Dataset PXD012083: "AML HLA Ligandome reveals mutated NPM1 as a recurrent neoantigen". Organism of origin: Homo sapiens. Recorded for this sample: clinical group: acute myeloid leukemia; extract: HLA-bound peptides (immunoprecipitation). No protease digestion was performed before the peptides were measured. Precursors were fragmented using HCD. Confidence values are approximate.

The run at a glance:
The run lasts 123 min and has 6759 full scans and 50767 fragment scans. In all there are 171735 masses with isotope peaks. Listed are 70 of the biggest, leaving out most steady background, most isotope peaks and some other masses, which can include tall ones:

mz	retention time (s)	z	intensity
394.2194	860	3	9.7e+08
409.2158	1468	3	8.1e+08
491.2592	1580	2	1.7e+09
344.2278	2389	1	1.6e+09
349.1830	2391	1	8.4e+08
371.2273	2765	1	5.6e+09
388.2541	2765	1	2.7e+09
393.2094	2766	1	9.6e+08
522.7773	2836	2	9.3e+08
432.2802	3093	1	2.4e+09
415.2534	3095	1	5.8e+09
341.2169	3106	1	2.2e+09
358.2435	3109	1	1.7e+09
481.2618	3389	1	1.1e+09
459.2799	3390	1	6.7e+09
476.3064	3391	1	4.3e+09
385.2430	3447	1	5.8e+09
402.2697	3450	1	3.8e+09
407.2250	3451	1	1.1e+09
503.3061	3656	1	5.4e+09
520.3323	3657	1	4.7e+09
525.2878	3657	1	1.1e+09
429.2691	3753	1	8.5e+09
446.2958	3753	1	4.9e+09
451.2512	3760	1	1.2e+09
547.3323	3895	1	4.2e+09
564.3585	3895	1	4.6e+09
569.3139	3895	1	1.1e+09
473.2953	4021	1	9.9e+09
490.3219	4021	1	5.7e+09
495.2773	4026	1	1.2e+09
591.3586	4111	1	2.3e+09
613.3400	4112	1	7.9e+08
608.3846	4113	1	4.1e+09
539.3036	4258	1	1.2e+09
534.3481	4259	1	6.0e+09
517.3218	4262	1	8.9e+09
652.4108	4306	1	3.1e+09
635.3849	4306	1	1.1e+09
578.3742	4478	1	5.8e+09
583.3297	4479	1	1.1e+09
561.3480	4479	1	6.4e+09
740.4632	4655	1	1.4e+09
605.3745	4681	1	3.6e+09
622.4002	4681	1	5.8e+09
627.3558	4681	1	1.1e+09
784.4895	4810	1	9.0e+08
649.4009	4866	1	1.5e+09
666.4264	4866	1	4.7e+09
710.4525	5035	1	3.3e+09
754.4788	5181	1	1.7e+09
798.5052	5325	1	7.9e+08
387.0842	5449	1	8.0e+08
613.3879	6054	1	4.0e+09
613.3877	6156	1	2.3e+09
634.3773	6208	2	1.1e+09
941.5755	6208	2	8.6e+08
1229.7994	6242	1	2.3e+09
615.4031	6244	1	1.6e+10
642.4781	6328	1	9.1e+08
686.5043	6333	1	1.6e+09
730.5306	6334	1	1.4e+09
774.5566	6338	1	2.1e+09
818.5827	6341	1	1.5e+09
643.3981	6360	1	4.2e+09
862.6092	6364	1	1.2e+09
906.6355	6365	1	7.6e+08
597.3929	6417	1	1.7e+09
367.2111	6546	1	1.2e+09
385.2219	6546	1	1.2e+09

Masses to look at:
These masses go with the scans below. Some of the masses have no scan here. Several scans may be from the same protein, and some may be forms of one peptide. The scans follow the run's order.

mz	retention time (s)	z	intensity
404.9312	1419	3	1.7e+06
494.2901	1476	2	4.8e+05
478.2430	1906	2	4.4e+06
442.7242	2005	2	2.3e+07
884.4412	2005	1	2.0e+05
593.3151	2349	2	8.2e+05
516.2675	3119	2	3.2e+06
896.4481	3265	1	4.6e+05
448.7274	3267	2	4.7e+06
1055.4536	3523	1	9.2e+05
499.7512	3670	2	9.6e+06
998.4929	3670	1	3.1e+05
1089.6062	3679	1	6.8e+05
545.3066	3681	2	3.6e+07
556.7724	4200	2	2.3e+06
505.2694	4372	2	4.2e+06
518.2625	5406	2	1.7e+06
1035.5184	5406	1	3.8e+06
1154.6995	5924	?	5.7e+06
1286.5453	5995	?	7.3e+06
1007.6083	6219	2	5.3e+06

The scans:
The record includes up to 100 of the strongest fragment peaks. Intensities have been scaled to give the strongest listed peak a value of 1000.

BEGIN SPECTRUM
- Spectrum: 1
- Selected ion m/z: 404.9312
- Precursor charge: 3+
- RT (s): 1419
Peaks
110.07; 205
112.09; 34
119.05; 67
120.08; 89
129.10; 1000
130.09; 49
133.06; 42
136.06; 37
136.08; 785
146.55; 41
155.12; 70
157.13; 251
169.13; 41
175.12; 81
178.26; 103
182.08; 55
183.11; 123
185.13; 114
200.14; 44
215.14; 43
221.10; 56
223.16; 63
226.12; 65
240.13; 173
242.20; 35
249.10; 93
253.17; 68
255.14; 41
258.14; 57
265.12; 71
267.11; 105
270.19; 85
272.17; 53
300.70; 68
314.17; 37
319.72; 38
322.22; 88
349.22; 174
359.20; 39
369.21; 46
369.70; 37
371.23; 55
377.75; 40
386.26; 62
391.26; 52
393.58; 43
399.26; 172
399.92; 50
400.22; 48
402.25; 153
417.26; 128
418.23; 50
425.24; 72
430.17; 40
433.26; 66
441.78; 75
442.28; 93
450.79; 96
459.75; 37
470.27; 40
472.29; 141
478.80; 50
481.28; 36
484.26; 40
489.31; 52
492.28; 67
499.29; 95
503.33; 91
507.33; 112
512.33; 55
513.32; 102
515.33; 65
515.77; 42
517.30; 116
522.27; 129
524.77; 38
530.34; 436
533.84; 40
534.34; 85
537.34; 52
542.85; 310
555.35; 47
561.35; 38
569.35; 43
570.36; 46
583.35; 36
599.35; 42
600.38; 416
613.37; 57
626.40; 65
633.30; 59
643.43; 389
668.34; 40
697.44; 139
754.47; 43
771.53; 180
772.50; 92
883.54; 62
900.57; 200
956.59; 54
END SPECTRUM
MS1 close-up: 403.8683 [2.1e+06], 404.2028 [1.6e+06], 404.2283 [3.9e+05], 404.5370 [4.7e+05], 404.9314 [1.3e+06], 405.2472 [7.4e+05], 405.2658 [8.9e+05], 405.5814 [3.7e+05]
Top candidate: KAIEKILRNK - secure, 99%
Marked peaks: 112.09 Imm-R-17, 129.10 y1-18, 130.09 y1-17, 183.11 b2-17, 200.14 b2, 314.17 internal-AIE, 322.22 y5^2, 371.23 internal-IEK, 377.75 y6-17^2, 386.26 y6^2, 399.26 precursor-17^3, 417.26 y3, 425.24 b4-17, 441.78 y7-18^2, 442.28 y7-17^2, 450.79 y7^2, 507.33 y8^2, 513.32 y4-17, 530.34 y4, 533.84 b9^2, 534.34 y9-17^2, 542.85 y9^2, 570.36 b5, 626.40 y5-17, 643.43 y5, 771.53 y6, 883.54 y7-17, 900.57 y7

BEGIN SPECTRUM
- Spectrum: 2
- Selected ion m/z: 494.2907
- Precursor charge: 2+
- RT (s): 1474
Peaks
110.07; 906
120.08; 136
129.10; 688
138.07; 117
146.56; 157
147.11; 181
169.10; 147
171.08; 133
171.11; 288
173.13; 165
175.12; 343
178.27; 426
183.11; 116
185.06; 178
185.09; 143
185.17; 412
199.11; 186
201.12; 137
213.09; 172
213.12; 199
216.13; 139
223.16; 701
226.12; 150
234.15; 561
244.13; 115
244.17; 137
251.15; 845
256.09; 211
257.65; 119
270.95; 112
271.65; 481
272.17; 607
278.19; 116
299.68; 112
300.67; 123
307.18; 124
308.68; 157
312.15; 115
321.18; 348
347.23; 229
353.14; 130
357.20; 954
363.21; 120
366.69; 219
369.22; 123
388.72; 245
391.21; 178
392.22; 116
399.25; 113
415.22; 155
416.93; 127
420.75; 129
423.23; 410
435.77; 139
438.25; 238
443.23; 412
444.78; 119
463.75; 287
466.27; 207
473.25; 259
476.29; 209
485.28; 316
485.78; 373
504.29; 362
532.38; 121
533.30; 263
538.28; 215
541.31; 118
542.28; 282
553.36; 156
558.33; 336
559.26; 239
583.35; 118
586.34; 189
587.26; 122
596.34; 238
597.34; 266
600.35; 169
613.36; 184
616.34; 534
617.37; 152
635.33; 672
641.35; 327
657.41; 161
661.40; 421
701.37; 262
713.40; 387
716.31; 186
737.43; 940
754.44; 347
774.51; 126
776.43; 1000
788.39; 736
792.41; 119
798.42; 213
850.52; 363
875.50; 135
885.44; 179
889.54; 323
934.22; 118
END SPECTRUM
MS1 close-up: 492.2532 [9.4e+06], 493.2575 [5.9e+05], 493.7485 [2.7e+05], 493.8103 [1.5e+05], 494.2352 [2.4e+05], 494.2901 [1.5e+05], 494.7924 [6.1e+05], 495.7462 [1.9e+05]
Top candidate: HLGPHVISK - secure, 99%
Marked peaks: 110.07 Imm-H, 129.10 y1-18, 147.11 y1, 216.13 y2-18, 223.16 a2, 234.15 y2, 251.15 b2, 271.65 b5^2, 321.18 b6^2, 347.23 y3, 369.22 y7^2, 391.21 internal-GPHV, 485.28 precursor-18^2, 485.78 precursor-17^2, 542.28 b5, 583.35 y5, 613.36 a6, 641.35 b6, 737.43 y7, 754.44 b7, 850.52 y8

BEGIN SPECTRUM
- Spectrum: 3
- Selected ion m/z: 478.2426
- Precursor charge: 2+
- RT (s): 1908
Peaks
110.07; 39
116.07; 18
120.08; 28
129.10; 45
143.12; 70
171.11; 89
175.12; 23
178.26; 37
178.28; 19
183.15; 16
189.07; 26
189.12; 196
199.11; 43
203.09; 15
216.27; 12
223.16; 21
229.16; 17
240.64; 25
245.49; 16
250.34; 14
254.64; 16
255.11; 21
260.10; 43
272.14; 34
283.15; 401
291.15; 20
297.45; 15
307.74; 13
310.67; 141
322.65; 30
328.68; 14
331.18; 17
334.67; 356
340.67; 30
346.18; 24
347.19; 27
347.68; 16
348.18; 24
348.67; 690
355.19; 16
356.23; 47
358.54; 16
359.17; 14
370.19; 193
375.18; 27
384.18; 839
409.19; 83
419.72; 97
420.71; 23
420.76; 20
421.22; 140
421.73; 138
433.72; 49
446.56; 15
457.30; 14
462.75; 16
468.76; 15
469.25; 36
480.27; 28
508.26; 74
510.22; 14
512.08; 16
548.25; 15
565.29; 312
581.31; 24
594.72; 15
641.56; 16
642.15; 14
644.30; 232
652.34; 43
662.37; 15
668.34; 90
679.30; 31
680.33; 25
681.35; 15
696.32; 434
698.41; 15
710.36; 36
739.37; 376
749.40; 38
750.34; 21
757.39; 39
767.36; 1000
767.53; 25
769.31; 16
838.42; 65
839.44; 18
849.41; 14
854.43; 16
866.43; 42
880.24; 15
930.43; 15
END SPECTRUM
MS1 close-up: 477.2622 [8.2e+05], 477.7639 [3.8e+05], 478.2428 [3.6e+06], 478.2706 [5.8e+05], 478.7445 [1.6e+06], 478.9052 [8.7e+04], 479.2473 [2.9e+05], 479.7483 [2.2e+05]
Top candidate: DRHVGMAVA - secure, 99%
Marked peaks: 110.07 Imm-H, 171.11 y2-18, 189.07 internal-GM, 189.12 y2, 203.09 internal-MA, 254.64 b4^2, 255.11 b2-17, 260.10 internal-GMA, 272.14 b2, 283.15 b5^2, 348.67 b6^2, 359.17 internal-VGMA, 375.18 b7-18^2, 384.18 b7^2, 409.19 b3, 433.72 b8^2, 480.27 a4, 508.26 b4, 565.29 b5, 668.34 a6, 679.30 b6-17, 696.32 b6, 739.37 a7, 750.34 b7-17, 767.36 b7, 849.41 b8-17, 866.43 b8

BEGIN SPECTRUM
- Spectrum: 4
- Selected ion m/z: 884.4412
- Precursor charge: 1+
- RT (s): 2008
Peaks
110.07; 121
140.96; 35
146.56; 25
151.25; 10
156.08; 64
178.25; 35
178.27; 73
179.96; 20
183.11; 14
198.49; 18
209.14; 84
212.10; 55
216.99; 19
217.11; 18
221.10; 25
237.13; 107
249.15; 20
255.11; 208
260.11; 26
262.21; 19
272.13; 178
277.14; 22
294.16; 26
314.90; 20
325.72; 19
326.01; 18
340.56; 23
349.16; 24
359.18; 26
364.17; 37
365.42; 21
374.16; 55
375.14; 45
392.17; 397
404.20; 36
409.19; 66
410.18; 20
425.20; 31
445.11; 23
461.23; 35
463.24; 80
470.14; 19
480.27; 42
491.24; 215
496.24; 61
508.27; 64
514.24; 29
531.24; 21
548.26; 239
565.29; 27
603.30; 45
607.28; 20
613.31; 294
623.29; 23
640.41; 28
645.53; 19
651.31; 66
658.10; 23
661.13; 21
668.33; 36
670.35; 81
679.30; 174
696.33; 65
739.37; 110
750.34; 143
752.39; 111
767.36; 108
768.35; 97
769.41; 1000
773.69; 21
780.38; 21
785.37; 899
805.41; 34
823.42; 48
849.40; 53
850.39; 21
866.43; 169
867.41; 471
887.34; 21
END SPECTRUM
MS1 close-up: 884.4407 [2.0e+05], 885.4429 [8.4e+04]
Against scan 3, this peptide measures about 71.04 Da lighter. The peaks in common include scan 3's b2, b3, b4, b5, b6 and b7.
Top candidate: DRHVGMAV - secure, 99%
Marked peaks: 110.07 Imm-H, 209.14 internal-HV-28, 237.13 internal-HV, 260.11 internal-GMA, 272.13 b2, 294.16 internal-HVG, 359.18 y4-18, 409.19 b3, 425.20 internal-HVGM, 480.27 a4, 491.24 b4-17, 508.27 b4, 548.26 b5-17, 565.29 b5, 613.31 y6, 668.33 a6, 679.30 b6-17, 696.33 b6, 739.37 a7, 750.34 b7-17, 752.39 y7-17, 767.36 b7, 769.41 y7, 866.43 precursor-18, 867.41 precursor-17

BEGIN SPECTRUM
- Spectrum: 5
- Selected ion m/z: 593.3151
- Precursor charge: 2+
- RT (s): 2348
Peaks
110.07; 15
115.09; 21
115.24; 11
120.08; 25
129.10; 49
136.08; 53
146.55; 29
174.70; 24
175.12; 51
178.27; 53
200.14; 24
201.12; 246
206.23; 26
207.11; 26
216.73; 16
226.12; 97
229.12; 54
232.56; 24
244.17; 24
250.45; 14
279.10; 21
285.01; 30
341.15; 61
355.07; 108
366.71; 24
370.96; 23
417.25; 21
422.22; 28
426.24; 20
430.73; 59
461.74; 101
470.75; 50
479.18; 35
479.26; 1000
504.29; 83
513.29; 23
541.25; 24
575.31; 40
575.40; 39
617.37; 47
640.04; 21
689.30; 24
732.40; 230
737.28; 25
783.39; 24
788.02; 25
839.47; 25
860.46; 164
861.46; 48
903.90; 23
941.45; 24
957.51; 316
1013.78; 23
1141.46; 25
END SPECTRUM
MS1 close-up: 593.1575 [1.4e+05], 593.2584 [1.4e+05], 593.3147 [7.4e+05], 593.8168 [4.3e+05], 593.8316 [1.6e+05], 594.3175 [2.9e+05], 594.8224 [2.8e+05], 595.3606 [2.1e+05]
Top candidate: DLPQDISNKR - secure, 99%
Marked peaks: 175.12 y1, 201.12 a2, 226.12 internal-PQ, 229.12 b2, 341.15 internal-PQD, 417.25 y3, 422.22 y7-17^2, 430.73 y7^2, 470.75 y8-17^2, 479.26 y8^2, 504.29 y4, 617.37 y5, 732.40 y6, 860.46 y7, 957.51 y8

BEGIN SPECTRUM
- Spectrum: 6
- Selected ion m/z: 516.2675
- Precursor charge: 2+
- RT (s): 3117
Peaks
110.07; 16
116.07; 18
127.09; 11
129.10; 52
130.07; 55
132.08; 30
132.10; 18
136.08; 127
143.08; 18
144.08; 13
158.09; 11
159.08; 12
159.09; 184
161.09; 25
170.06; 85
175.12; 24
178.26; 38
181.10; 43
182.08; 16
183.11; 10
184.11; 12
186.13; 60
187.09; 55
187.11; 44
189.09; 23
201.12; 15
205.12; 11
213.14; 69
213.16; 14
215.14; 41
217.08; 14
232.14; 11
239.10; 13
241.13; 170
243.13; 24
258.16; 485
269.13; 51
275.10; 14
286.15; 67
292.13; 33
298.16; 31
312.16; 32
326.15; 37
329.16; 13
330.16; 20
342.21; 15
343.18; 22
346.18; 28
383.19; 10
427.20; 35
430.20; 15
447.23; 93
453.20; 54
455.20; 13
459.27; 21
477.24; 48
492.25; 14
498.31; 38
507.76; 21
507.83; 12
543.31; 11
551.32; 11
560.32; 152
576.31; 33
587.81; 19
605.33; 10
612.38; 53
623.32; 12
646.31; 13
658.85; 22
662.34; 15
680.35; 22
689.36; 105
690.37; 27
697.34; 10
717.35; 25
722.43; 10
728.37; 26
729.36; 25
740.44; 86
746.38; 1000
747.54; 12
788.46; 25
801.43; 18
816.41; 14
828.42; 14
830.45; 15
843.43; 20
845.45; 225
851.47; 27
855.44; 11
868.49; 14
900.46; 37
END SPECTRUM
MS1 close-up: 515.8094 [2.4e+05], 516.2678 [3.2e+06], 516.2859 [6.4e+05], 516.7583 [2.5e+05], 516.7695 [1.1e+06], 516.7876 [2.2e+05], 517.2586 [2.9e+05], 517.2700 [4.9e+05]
Top candidate: WVGELTNGR - secure, 99%
Marked peaks: 158.09 y1-17, 159.09 Imm-W, 175.12 y1, 215.14 internal-LT, 232.14 y2, 243.13 internal-EL, 258.16 a2, 286.15 b2, 329.16 y3-17, 343.18 b3, 346.18 y3, 430.20 y4-17, 447.23 y4, 507.76 precursor-17^2, 560.32 y5, 689.36 y6, 728.37 y7-18, 729.36 y7-17, 746.38 y7, 828.42 y8-17, 845.45 y8

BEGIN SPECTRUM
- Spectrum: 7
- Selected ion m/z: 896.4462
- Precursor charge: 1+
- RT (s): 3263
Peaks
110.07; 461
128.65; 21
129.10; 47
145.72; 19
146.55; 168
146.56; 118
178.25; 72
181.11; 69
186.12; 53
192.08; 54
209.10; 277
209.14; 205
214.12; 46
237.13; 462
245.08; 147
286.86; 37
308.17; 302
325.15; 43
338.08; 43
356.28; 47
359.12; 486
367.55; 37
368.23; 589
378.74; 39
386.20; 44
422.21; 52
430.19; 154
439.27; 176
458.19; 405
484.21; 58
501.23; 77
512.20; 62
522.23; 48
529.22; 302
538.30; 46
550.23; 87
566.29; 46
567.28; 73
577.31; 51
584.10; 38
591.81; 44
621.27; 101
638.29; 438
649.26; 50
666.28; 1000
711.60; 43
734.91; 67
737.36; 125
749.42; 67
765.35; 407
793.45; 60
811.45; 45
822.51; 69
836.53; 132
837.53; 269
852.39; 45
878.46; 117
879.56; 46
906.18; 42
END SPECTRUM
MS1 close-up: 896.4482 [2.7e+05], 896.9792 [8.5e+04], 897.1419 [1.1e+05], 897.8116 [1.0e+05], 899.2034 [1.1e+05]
Top candidate: DENVAHVL - secure, 99%
Marked peaks: 110.07 Imm-H, 181.11 internal-AH-28, 186.12 internal-NV-28, 209.10 internal-AH, 209.14 internal-HV-28, 214.12 internal-NV, 237.13 internal-HV, 245.08 b2, 308.17 internal-VAH, 359.12 b3, 368.23 y3, 422.21 internal-NVAH, 430.19 a4, 439.27 y4, 458.19 b4, 501.23 a5, 512.20 b5-17, 529.22 b5, 638.29 a6, 649.26 b6-17, 666.28 b6, 737.36 a7, 765.35 b7

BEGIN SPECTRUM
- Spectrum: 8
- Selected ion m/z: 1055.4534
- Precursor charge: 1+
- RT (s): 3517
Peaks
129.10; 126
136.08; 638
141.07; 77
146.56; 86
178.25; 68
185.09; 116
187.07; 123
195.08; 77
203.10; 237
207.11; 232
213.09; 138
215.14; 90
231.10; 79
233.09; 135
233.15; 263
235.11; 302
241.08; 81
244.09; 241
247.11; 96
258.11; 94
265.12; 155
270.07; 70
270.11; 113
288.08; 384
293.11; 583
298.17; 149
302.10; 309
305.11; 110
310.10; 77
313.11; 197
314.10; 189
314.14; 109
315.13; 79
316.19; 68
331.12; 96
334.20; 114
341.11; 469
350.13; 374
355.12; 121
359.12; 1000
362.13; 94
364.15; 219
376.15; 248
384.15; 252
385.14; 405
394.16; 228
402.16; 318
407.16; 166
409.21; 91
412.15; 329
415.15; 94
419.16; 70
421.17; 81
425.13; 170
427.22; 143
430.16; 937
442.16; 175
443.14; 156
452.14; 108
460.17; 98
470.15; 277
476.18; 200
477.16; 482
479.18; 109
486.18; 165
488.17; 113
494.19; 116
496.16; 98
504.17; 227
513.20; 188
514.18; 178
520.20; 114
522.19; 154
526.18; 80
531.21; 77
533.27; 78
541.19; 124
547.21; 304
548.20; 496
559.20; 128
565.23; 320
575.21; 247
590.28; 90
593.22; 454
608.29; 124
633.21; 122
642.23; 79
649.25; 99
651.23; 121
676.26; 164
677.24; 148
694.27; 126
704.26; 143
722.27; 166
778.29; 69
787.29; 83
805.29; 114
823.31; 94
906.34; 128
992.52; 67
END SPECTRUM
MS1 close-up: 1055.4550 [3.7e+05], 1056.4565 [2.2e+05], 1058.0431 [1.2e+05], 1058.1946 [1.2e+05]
Top candidate: AGDDAYETTL - secure, 99%
Marked peaks: 136.08 Imm-Y, 215.14 y2-18, 233.15 y2, 244.09 b3, 288.08 internal-GDD, 302.10 internal-DDA, 316.19 y3-18, 331.12 a4, 334.20 y3, 350.13 internal-DAY, 359.12 b4, 364.15 internal-AYE, 376.15 internal-YET-18, 394.16 internal-YET, 402.16 a5, 412.15 b5-18, 430.16 b5, 479.18 internal-DAYE, 565.23 a6, 575.21 b6-18, 593.22 b6, 608.29 y5-18, 694.27 a7, 704.26 b7-18, 722.27 b7, 823.31 b8, 906.34 b9-18

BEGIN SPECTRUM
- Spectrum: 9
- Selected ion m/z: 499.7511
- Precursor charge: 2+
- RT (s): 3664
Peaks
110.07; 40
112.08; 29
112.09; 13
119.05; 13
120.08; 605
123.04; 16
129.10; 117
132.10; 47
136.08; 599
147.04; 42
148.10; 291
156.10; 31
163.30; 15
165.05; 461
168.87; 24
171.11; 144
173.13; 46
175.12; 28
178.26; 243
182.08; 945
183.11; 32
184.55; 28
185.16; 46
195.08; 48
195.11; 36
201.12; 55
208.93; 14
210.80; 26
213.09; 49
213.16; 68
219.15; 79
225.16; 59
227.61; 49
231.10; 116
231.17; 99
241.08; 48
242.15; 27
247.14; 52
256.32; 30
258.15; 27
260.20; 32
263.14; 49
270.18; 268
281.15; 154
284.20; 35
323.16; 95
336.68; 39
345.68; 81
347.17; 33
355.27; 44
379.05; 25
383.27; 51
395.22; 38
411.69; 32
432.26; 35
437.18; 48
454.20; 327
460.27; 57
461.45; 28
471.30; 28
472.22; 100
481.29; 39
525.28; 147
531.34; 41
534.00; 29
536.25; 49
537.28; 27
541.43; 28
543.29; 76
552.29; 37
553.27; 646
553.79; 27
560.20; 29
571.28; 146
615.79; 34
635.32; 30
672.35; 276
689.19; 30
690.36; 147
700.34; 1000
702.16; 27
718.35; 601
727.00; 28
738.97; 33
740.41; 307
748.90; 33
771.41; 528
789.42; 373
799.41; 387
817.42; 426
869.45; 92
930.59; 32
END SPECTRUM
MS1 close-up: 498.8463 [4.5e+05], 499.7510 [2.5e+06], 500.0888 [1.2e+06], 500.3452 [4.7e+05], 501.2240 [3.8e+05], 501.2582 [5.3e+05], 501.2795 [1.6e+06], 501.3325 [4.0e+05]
Top candidate: EEGRVFVY - secure, 99%
Marked peaks: 112.09 Imm-R-17, 120.08 Imm-F, 136.08 Imm-Y, 182.08 y1, 219.15 internal-VF-28, 227.61 b4-18^2, 231.10 a2, 241.08 b2-18, 247.14 internal-VF, 281.15 y2, 454.20 b4-18, 460.27 internal-GRVF, 472.22 b4, 543.29 a5, 553.27 b5-18, 571.28 b5, 690.36 a6, 700.34 b6-18, 718.35 b6, 740.41 y6, 789.42 a7, 799.41 b7-18, 817.42 b7, 869.45 y7

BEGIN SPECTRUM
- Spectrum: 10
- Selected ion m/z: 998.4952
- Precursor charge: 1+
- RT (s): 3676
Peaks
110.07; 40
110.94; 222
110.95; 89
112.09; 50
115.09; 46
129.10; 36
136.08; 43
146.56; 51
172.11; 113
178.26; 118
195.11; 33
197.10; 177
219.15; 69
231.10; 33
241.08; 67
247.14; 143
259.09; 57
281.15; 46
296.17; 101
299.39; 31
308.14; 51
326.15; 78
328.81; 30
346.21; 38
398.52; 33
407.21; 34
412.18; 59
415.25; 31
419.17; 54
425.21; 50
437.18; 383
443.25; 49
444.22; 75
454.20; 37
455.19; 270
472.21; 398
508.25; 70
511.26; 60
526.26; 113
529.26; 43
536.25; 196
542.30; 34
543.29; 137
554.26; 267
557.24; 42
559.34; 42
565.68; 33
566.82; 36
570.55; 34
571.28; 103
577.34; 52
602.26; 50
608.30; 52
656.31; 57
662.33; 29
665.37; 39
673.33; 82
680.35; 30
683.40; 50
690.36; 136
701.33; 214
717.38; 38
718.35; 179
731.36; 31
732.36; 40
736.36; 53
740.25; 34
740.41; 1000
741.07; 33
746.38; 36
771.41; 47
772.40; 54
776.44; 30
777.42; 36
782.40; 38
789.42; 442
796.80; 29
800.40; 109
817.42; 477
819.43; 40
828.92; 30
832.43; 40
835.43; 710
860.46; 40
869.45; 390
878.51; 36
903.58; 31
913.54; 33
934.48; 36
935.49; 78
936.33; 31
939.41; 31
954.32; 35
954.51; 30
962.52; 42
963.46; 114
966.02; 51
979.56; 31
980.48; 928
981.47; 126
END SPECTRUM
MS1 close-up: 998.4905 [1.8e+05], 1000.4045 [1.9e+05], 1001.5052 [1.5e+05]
The same neutral mass as scan 9, in a different charge state and at about the same time. Shared peaks include that scan's b4, b5, b6, b7, y2, y6 and y7.
Top candidate: EEGRVFVY - secure, 99%
Marked peaks: 112.09 Imm-R-17, 136.08 Imm-Y, 219.15 internal-VF-28, 231.10 a2, 247.14 internal-VF, 259.09 b2, 281.15 y2, 346.21 internal-VFV, 444.22 a4, 454.20 b4-18, 455.19 b4-17, 472.21 b4, 543.29 a5, 554.26 b5-17, 571.28 b5, 683.40 y5, 690.36 a6, 701.33 b6-17, 718.35 b6, 740.41 y6, 789.42 a7, 800.40 b7-17, 817.42 b7, 869.45 y7, 980.48 precursor-18, 981.47 precursor-17

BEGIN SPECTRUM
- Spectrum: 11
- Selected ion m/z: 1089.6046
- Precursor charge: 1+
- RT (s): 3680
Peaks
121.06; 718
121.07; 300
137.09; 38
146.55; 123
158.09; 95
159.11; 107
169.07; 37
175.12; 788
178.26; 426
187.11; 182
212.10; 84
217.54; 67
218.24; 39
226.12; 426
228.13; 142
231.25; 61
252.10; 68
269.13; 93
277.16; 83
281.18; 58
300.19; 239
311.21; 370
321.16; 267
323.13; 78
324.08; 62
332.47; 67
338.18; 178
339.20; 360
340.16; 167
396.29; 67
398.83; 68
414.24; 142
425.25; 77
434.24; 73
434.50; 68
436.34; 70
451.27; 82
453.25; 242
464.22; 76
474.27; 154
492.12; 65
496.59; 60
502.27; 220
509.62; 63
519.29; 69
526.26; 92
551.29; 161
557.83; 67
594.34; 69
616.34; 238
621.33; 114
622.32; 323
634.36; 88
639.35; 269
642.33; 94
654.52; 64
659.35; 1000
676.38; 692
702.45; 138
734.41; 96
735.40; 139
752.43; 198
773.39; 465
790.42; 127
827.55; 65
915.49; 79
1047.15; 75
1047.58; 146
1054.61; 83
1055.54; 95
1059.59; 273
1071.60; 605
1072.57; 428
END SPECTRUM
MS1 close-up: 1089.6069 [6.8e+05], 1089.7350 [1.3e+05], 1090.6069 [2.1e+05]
Top candidate: SVINPGAIYR - secure, 99%
Marked peaks: 159.11 a2, 175.12 y1, 187.11 b2, 226.12 internal-PGA, 228.13 internal-IN, 269.13 internal-NPG, 300.19 b3, 338.18 y2, 339.20 internal-PGAI, 340.16 internal-NPGA, 414.24 b4, 451.27 y3, 502.27 internal-PGAIY, 551.29 b6-17, 621.33 b7-18, 622.32 b7-17, 639.35 b7, 659.35 y6-17, 676.38 y6, 735.40 b8-17, 752.43 b8, 773.39 y7-17, 790.42 y7, 915.49 b9, 1071.60 precursor-18

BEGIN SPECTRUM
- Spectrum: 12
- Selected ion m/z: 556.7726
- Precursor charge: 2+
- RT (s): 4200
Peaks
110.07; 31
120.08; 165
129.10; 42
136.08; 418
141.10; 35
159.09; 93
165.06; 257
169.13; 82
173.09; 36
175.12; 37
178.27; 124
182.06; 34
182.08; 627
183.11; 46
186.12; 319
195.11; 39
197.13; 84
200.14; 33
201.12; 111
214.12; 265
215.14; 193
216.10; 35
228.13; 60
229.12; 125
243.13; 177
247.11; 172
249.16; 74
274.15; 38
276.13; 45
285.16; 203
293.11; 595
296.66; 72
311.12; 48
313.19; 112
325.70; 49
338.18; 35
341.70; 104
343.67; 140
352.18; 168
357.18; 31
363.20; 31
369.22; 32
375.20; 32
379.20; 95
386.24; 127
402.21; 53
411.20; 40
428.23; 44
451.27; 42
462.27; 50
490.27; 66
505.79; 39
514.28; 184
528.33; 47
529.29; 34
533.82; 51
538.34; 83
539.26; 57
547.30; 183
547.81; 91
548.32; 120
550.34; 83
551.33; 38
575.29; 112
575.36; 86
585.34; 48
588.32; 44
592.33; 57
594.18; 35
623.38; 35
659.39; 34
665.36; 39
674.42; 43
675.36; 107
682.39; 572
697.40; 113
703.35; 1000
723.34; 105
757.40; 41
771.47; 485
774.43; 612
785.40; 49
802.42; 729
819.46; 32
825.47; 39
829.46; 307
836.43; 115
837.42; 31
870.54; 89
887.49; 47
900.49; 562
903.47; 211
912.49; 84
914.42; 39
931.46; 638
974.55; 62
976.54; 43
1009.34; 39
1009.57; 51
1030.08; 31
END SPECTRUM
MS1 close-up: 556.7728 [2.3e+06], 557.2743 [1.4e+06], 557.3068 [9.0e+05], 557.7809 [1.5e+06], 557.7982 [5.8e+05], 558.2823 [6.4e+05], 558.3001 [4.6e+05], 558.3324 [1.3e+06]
Top candidate: DGRVFQVEY - secure, 98%
Marked peaks: 120.08 Imm-F, 136.08 Imm-Y, 182.08 y1, 293.11 y2-18, 311.12 y2, 343.67 b6-17^2, 352.18 b6^2, 357.18 internal-QVE, 375.20 internal-VFQ, 411.20 b4-17, 428.23 b4, 547.30 a5, 575.29 b5, 675.36 a6, 703.35 b6, 774.43 a7, 785.40 b7-17, 802.42 b7, 903.47 a8, 931.46 b8
Another precursor seems to contribute: EIVPVLVSTR/2 at m/z 556.84, with 175.12 y1, 243.13 b2, 363.20 y3, 462.27 y4, 674.42 y6, 771.47 y7, 870.54 y8

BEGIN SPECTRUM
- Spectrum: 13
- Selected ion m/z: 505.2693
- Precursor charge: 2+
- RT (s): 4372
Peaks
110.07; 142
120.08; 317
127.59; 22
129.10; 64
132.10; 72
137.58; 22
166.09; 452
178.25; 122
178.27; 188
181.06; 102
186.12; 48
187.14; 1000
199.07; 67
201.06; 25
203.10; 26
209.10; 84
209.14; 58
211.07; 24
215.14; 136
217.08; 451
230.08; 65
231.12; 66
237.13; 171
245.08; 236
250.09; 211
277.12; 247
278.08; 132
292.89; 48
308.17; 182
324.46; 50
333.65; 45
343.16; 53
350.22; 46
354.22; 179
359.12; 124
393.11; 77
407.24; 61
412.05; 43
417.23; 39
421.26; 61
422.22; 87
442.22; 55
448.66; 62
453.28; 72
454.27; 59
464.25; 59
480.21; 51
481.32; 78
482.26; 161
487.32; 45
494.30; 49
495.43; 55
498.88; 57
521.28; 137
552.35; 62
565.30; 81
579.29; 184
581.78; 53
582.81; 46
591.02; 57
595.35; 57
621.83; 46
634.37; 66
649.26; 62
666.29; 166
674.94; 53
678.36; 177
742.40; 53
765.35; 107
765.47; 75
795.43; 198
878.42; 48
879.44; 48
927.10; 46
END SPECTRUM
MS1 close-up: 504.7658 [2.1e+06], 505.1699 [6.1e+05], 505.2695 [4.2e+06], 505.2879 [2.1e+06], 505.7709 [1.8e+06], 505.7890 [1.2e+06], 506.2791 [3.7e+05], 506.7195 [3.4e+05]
Compared with scan 7, this peptide measures about 113.09 Da heavier. The peaks in common include that scan's b2, b3, b6 and b7. Shifted by that mass: scan 7's y3 to 481.32 (y4 here), y4 to 552.35 (y5 here).
Top candidate: DENVAHVLL - secure, 99%
Marked peaks: 110.07 Imm-H, 132.10 y1, 217.08 a2, 245.08 b2, 333.65 b6^2, 359.12 b3, 481.32 y4, 552.35 y5, 649.26 b6-17, 666.29 b6, 765.35 b7, 765.47 y7

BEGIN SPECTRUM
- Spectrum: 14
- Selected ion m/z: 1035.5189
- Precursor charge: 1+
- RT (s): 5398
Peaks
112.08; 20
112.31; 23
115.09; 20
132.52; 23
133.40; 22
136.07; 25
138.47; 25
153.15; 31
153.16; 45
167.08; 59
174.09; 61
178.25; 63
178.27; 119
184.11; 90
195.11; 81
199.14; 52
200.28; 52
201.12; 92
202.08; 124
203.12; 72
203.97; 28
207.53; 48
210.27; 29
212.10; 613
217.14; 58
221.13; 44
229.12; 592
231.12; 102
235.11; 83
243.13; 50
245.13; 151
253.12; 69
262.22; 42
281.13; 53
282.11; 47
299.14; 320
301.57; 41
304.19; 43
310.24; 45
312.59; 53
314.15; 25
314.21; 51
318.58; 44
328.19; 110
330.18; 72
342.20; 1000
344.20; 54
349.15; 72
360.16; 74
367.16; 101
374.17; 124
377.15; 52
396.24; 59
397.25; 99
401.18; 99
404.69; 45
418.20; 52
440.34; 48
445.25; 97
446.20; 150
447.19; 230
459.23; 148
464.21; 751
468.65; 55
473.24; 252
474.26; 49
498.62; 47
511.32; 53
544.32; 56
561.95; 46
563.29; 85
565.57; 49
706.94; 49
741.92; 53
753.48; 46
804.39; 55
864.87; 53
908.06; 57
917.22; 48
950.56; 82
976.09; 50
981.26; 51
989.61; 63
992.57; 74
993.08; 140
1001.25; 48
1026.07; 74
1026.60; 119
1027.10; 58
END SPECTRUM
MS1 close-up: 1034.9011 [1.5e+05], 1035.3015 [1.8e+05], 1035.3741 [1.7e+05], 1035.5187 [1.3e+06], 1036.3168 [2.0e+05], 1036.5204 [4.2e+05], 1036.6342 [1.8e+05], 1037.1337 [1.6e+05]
Top candidate: VEIMVPNSF - secure, 99%
Marked peaks: 201.12 a2, 229.12 b2, 235.11 y2-18, 253.12 y2, 281.13 internal-PNS-18, 299.14 internal-PNS, 314.21 a3, 342.20 b3, 344.20 internal-IMV, 349.15 y3-18, 367.16 y3, 374.17 internal-EIM, 445.25 a4, 446.20 y4-18, 447.19 y4-17, 464.21 y4, 473.24 b4

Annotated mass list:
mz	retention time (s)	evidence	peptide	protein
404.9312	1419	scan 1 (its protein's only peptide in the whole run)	KAIEKILRNK	DICER1 (rests on one peptide)
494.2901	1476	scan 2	HLGPHVISK	ITGA4
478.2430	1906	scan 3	DRHVGMAVA	PSMA3
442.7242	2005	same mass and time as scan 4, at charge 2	DRHVGMAV	PSMA3
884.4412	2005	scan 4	DRHVGMAV	PSMA3
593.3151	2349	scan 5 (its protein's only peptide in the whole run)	DLPQDISNKR	GPATCH2 (rests on one peptide)
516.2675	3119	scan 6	WVGELTNGR	PSMA3
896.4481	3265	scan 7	DENVAHVL	ITGA4
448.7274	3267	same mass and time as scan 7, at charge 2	DENVAHVL	ITGA4
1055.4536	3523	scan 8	AGDDAYETTL	ITGA4
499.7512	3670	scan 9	EEGRVFVY	ITGA4
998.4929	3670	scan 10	EEGRVFVY	ITGA4
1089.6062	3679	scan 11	SVINPGAIYR	ITGA4
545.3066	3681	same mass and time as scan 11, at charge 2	SVINPGAIYR	ITGA4
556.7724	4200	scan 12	DGRVFQVEY	PSMA3
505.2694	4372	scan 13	DENVAHVLL	ITGA4
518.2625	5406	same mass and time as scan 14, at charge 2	VEIMVPNSF	ITGA4
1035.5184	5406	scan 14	VEIMVPNSF	ITGA4
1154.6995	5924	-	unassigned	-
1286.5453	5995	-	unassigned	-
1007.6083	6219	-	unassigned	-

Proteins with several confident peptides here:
- Scans 2, 7, 8, 9, 10, 11, 13 and 14: 7 peptides of Integrin alpha-4 (ITGA4, P13612). These scans cover residues 81-90, 335-342, 582-590, 666-675, 824-832 and 956-964 of its 1032 residues.
- Scans 3, 4, 6 and 12: 4 peptides of Proteasome subunit alpha type-3 (PSMA3, P25788). These scans cover residues 18-26, 71-79 and 216-224 of its 255 residues.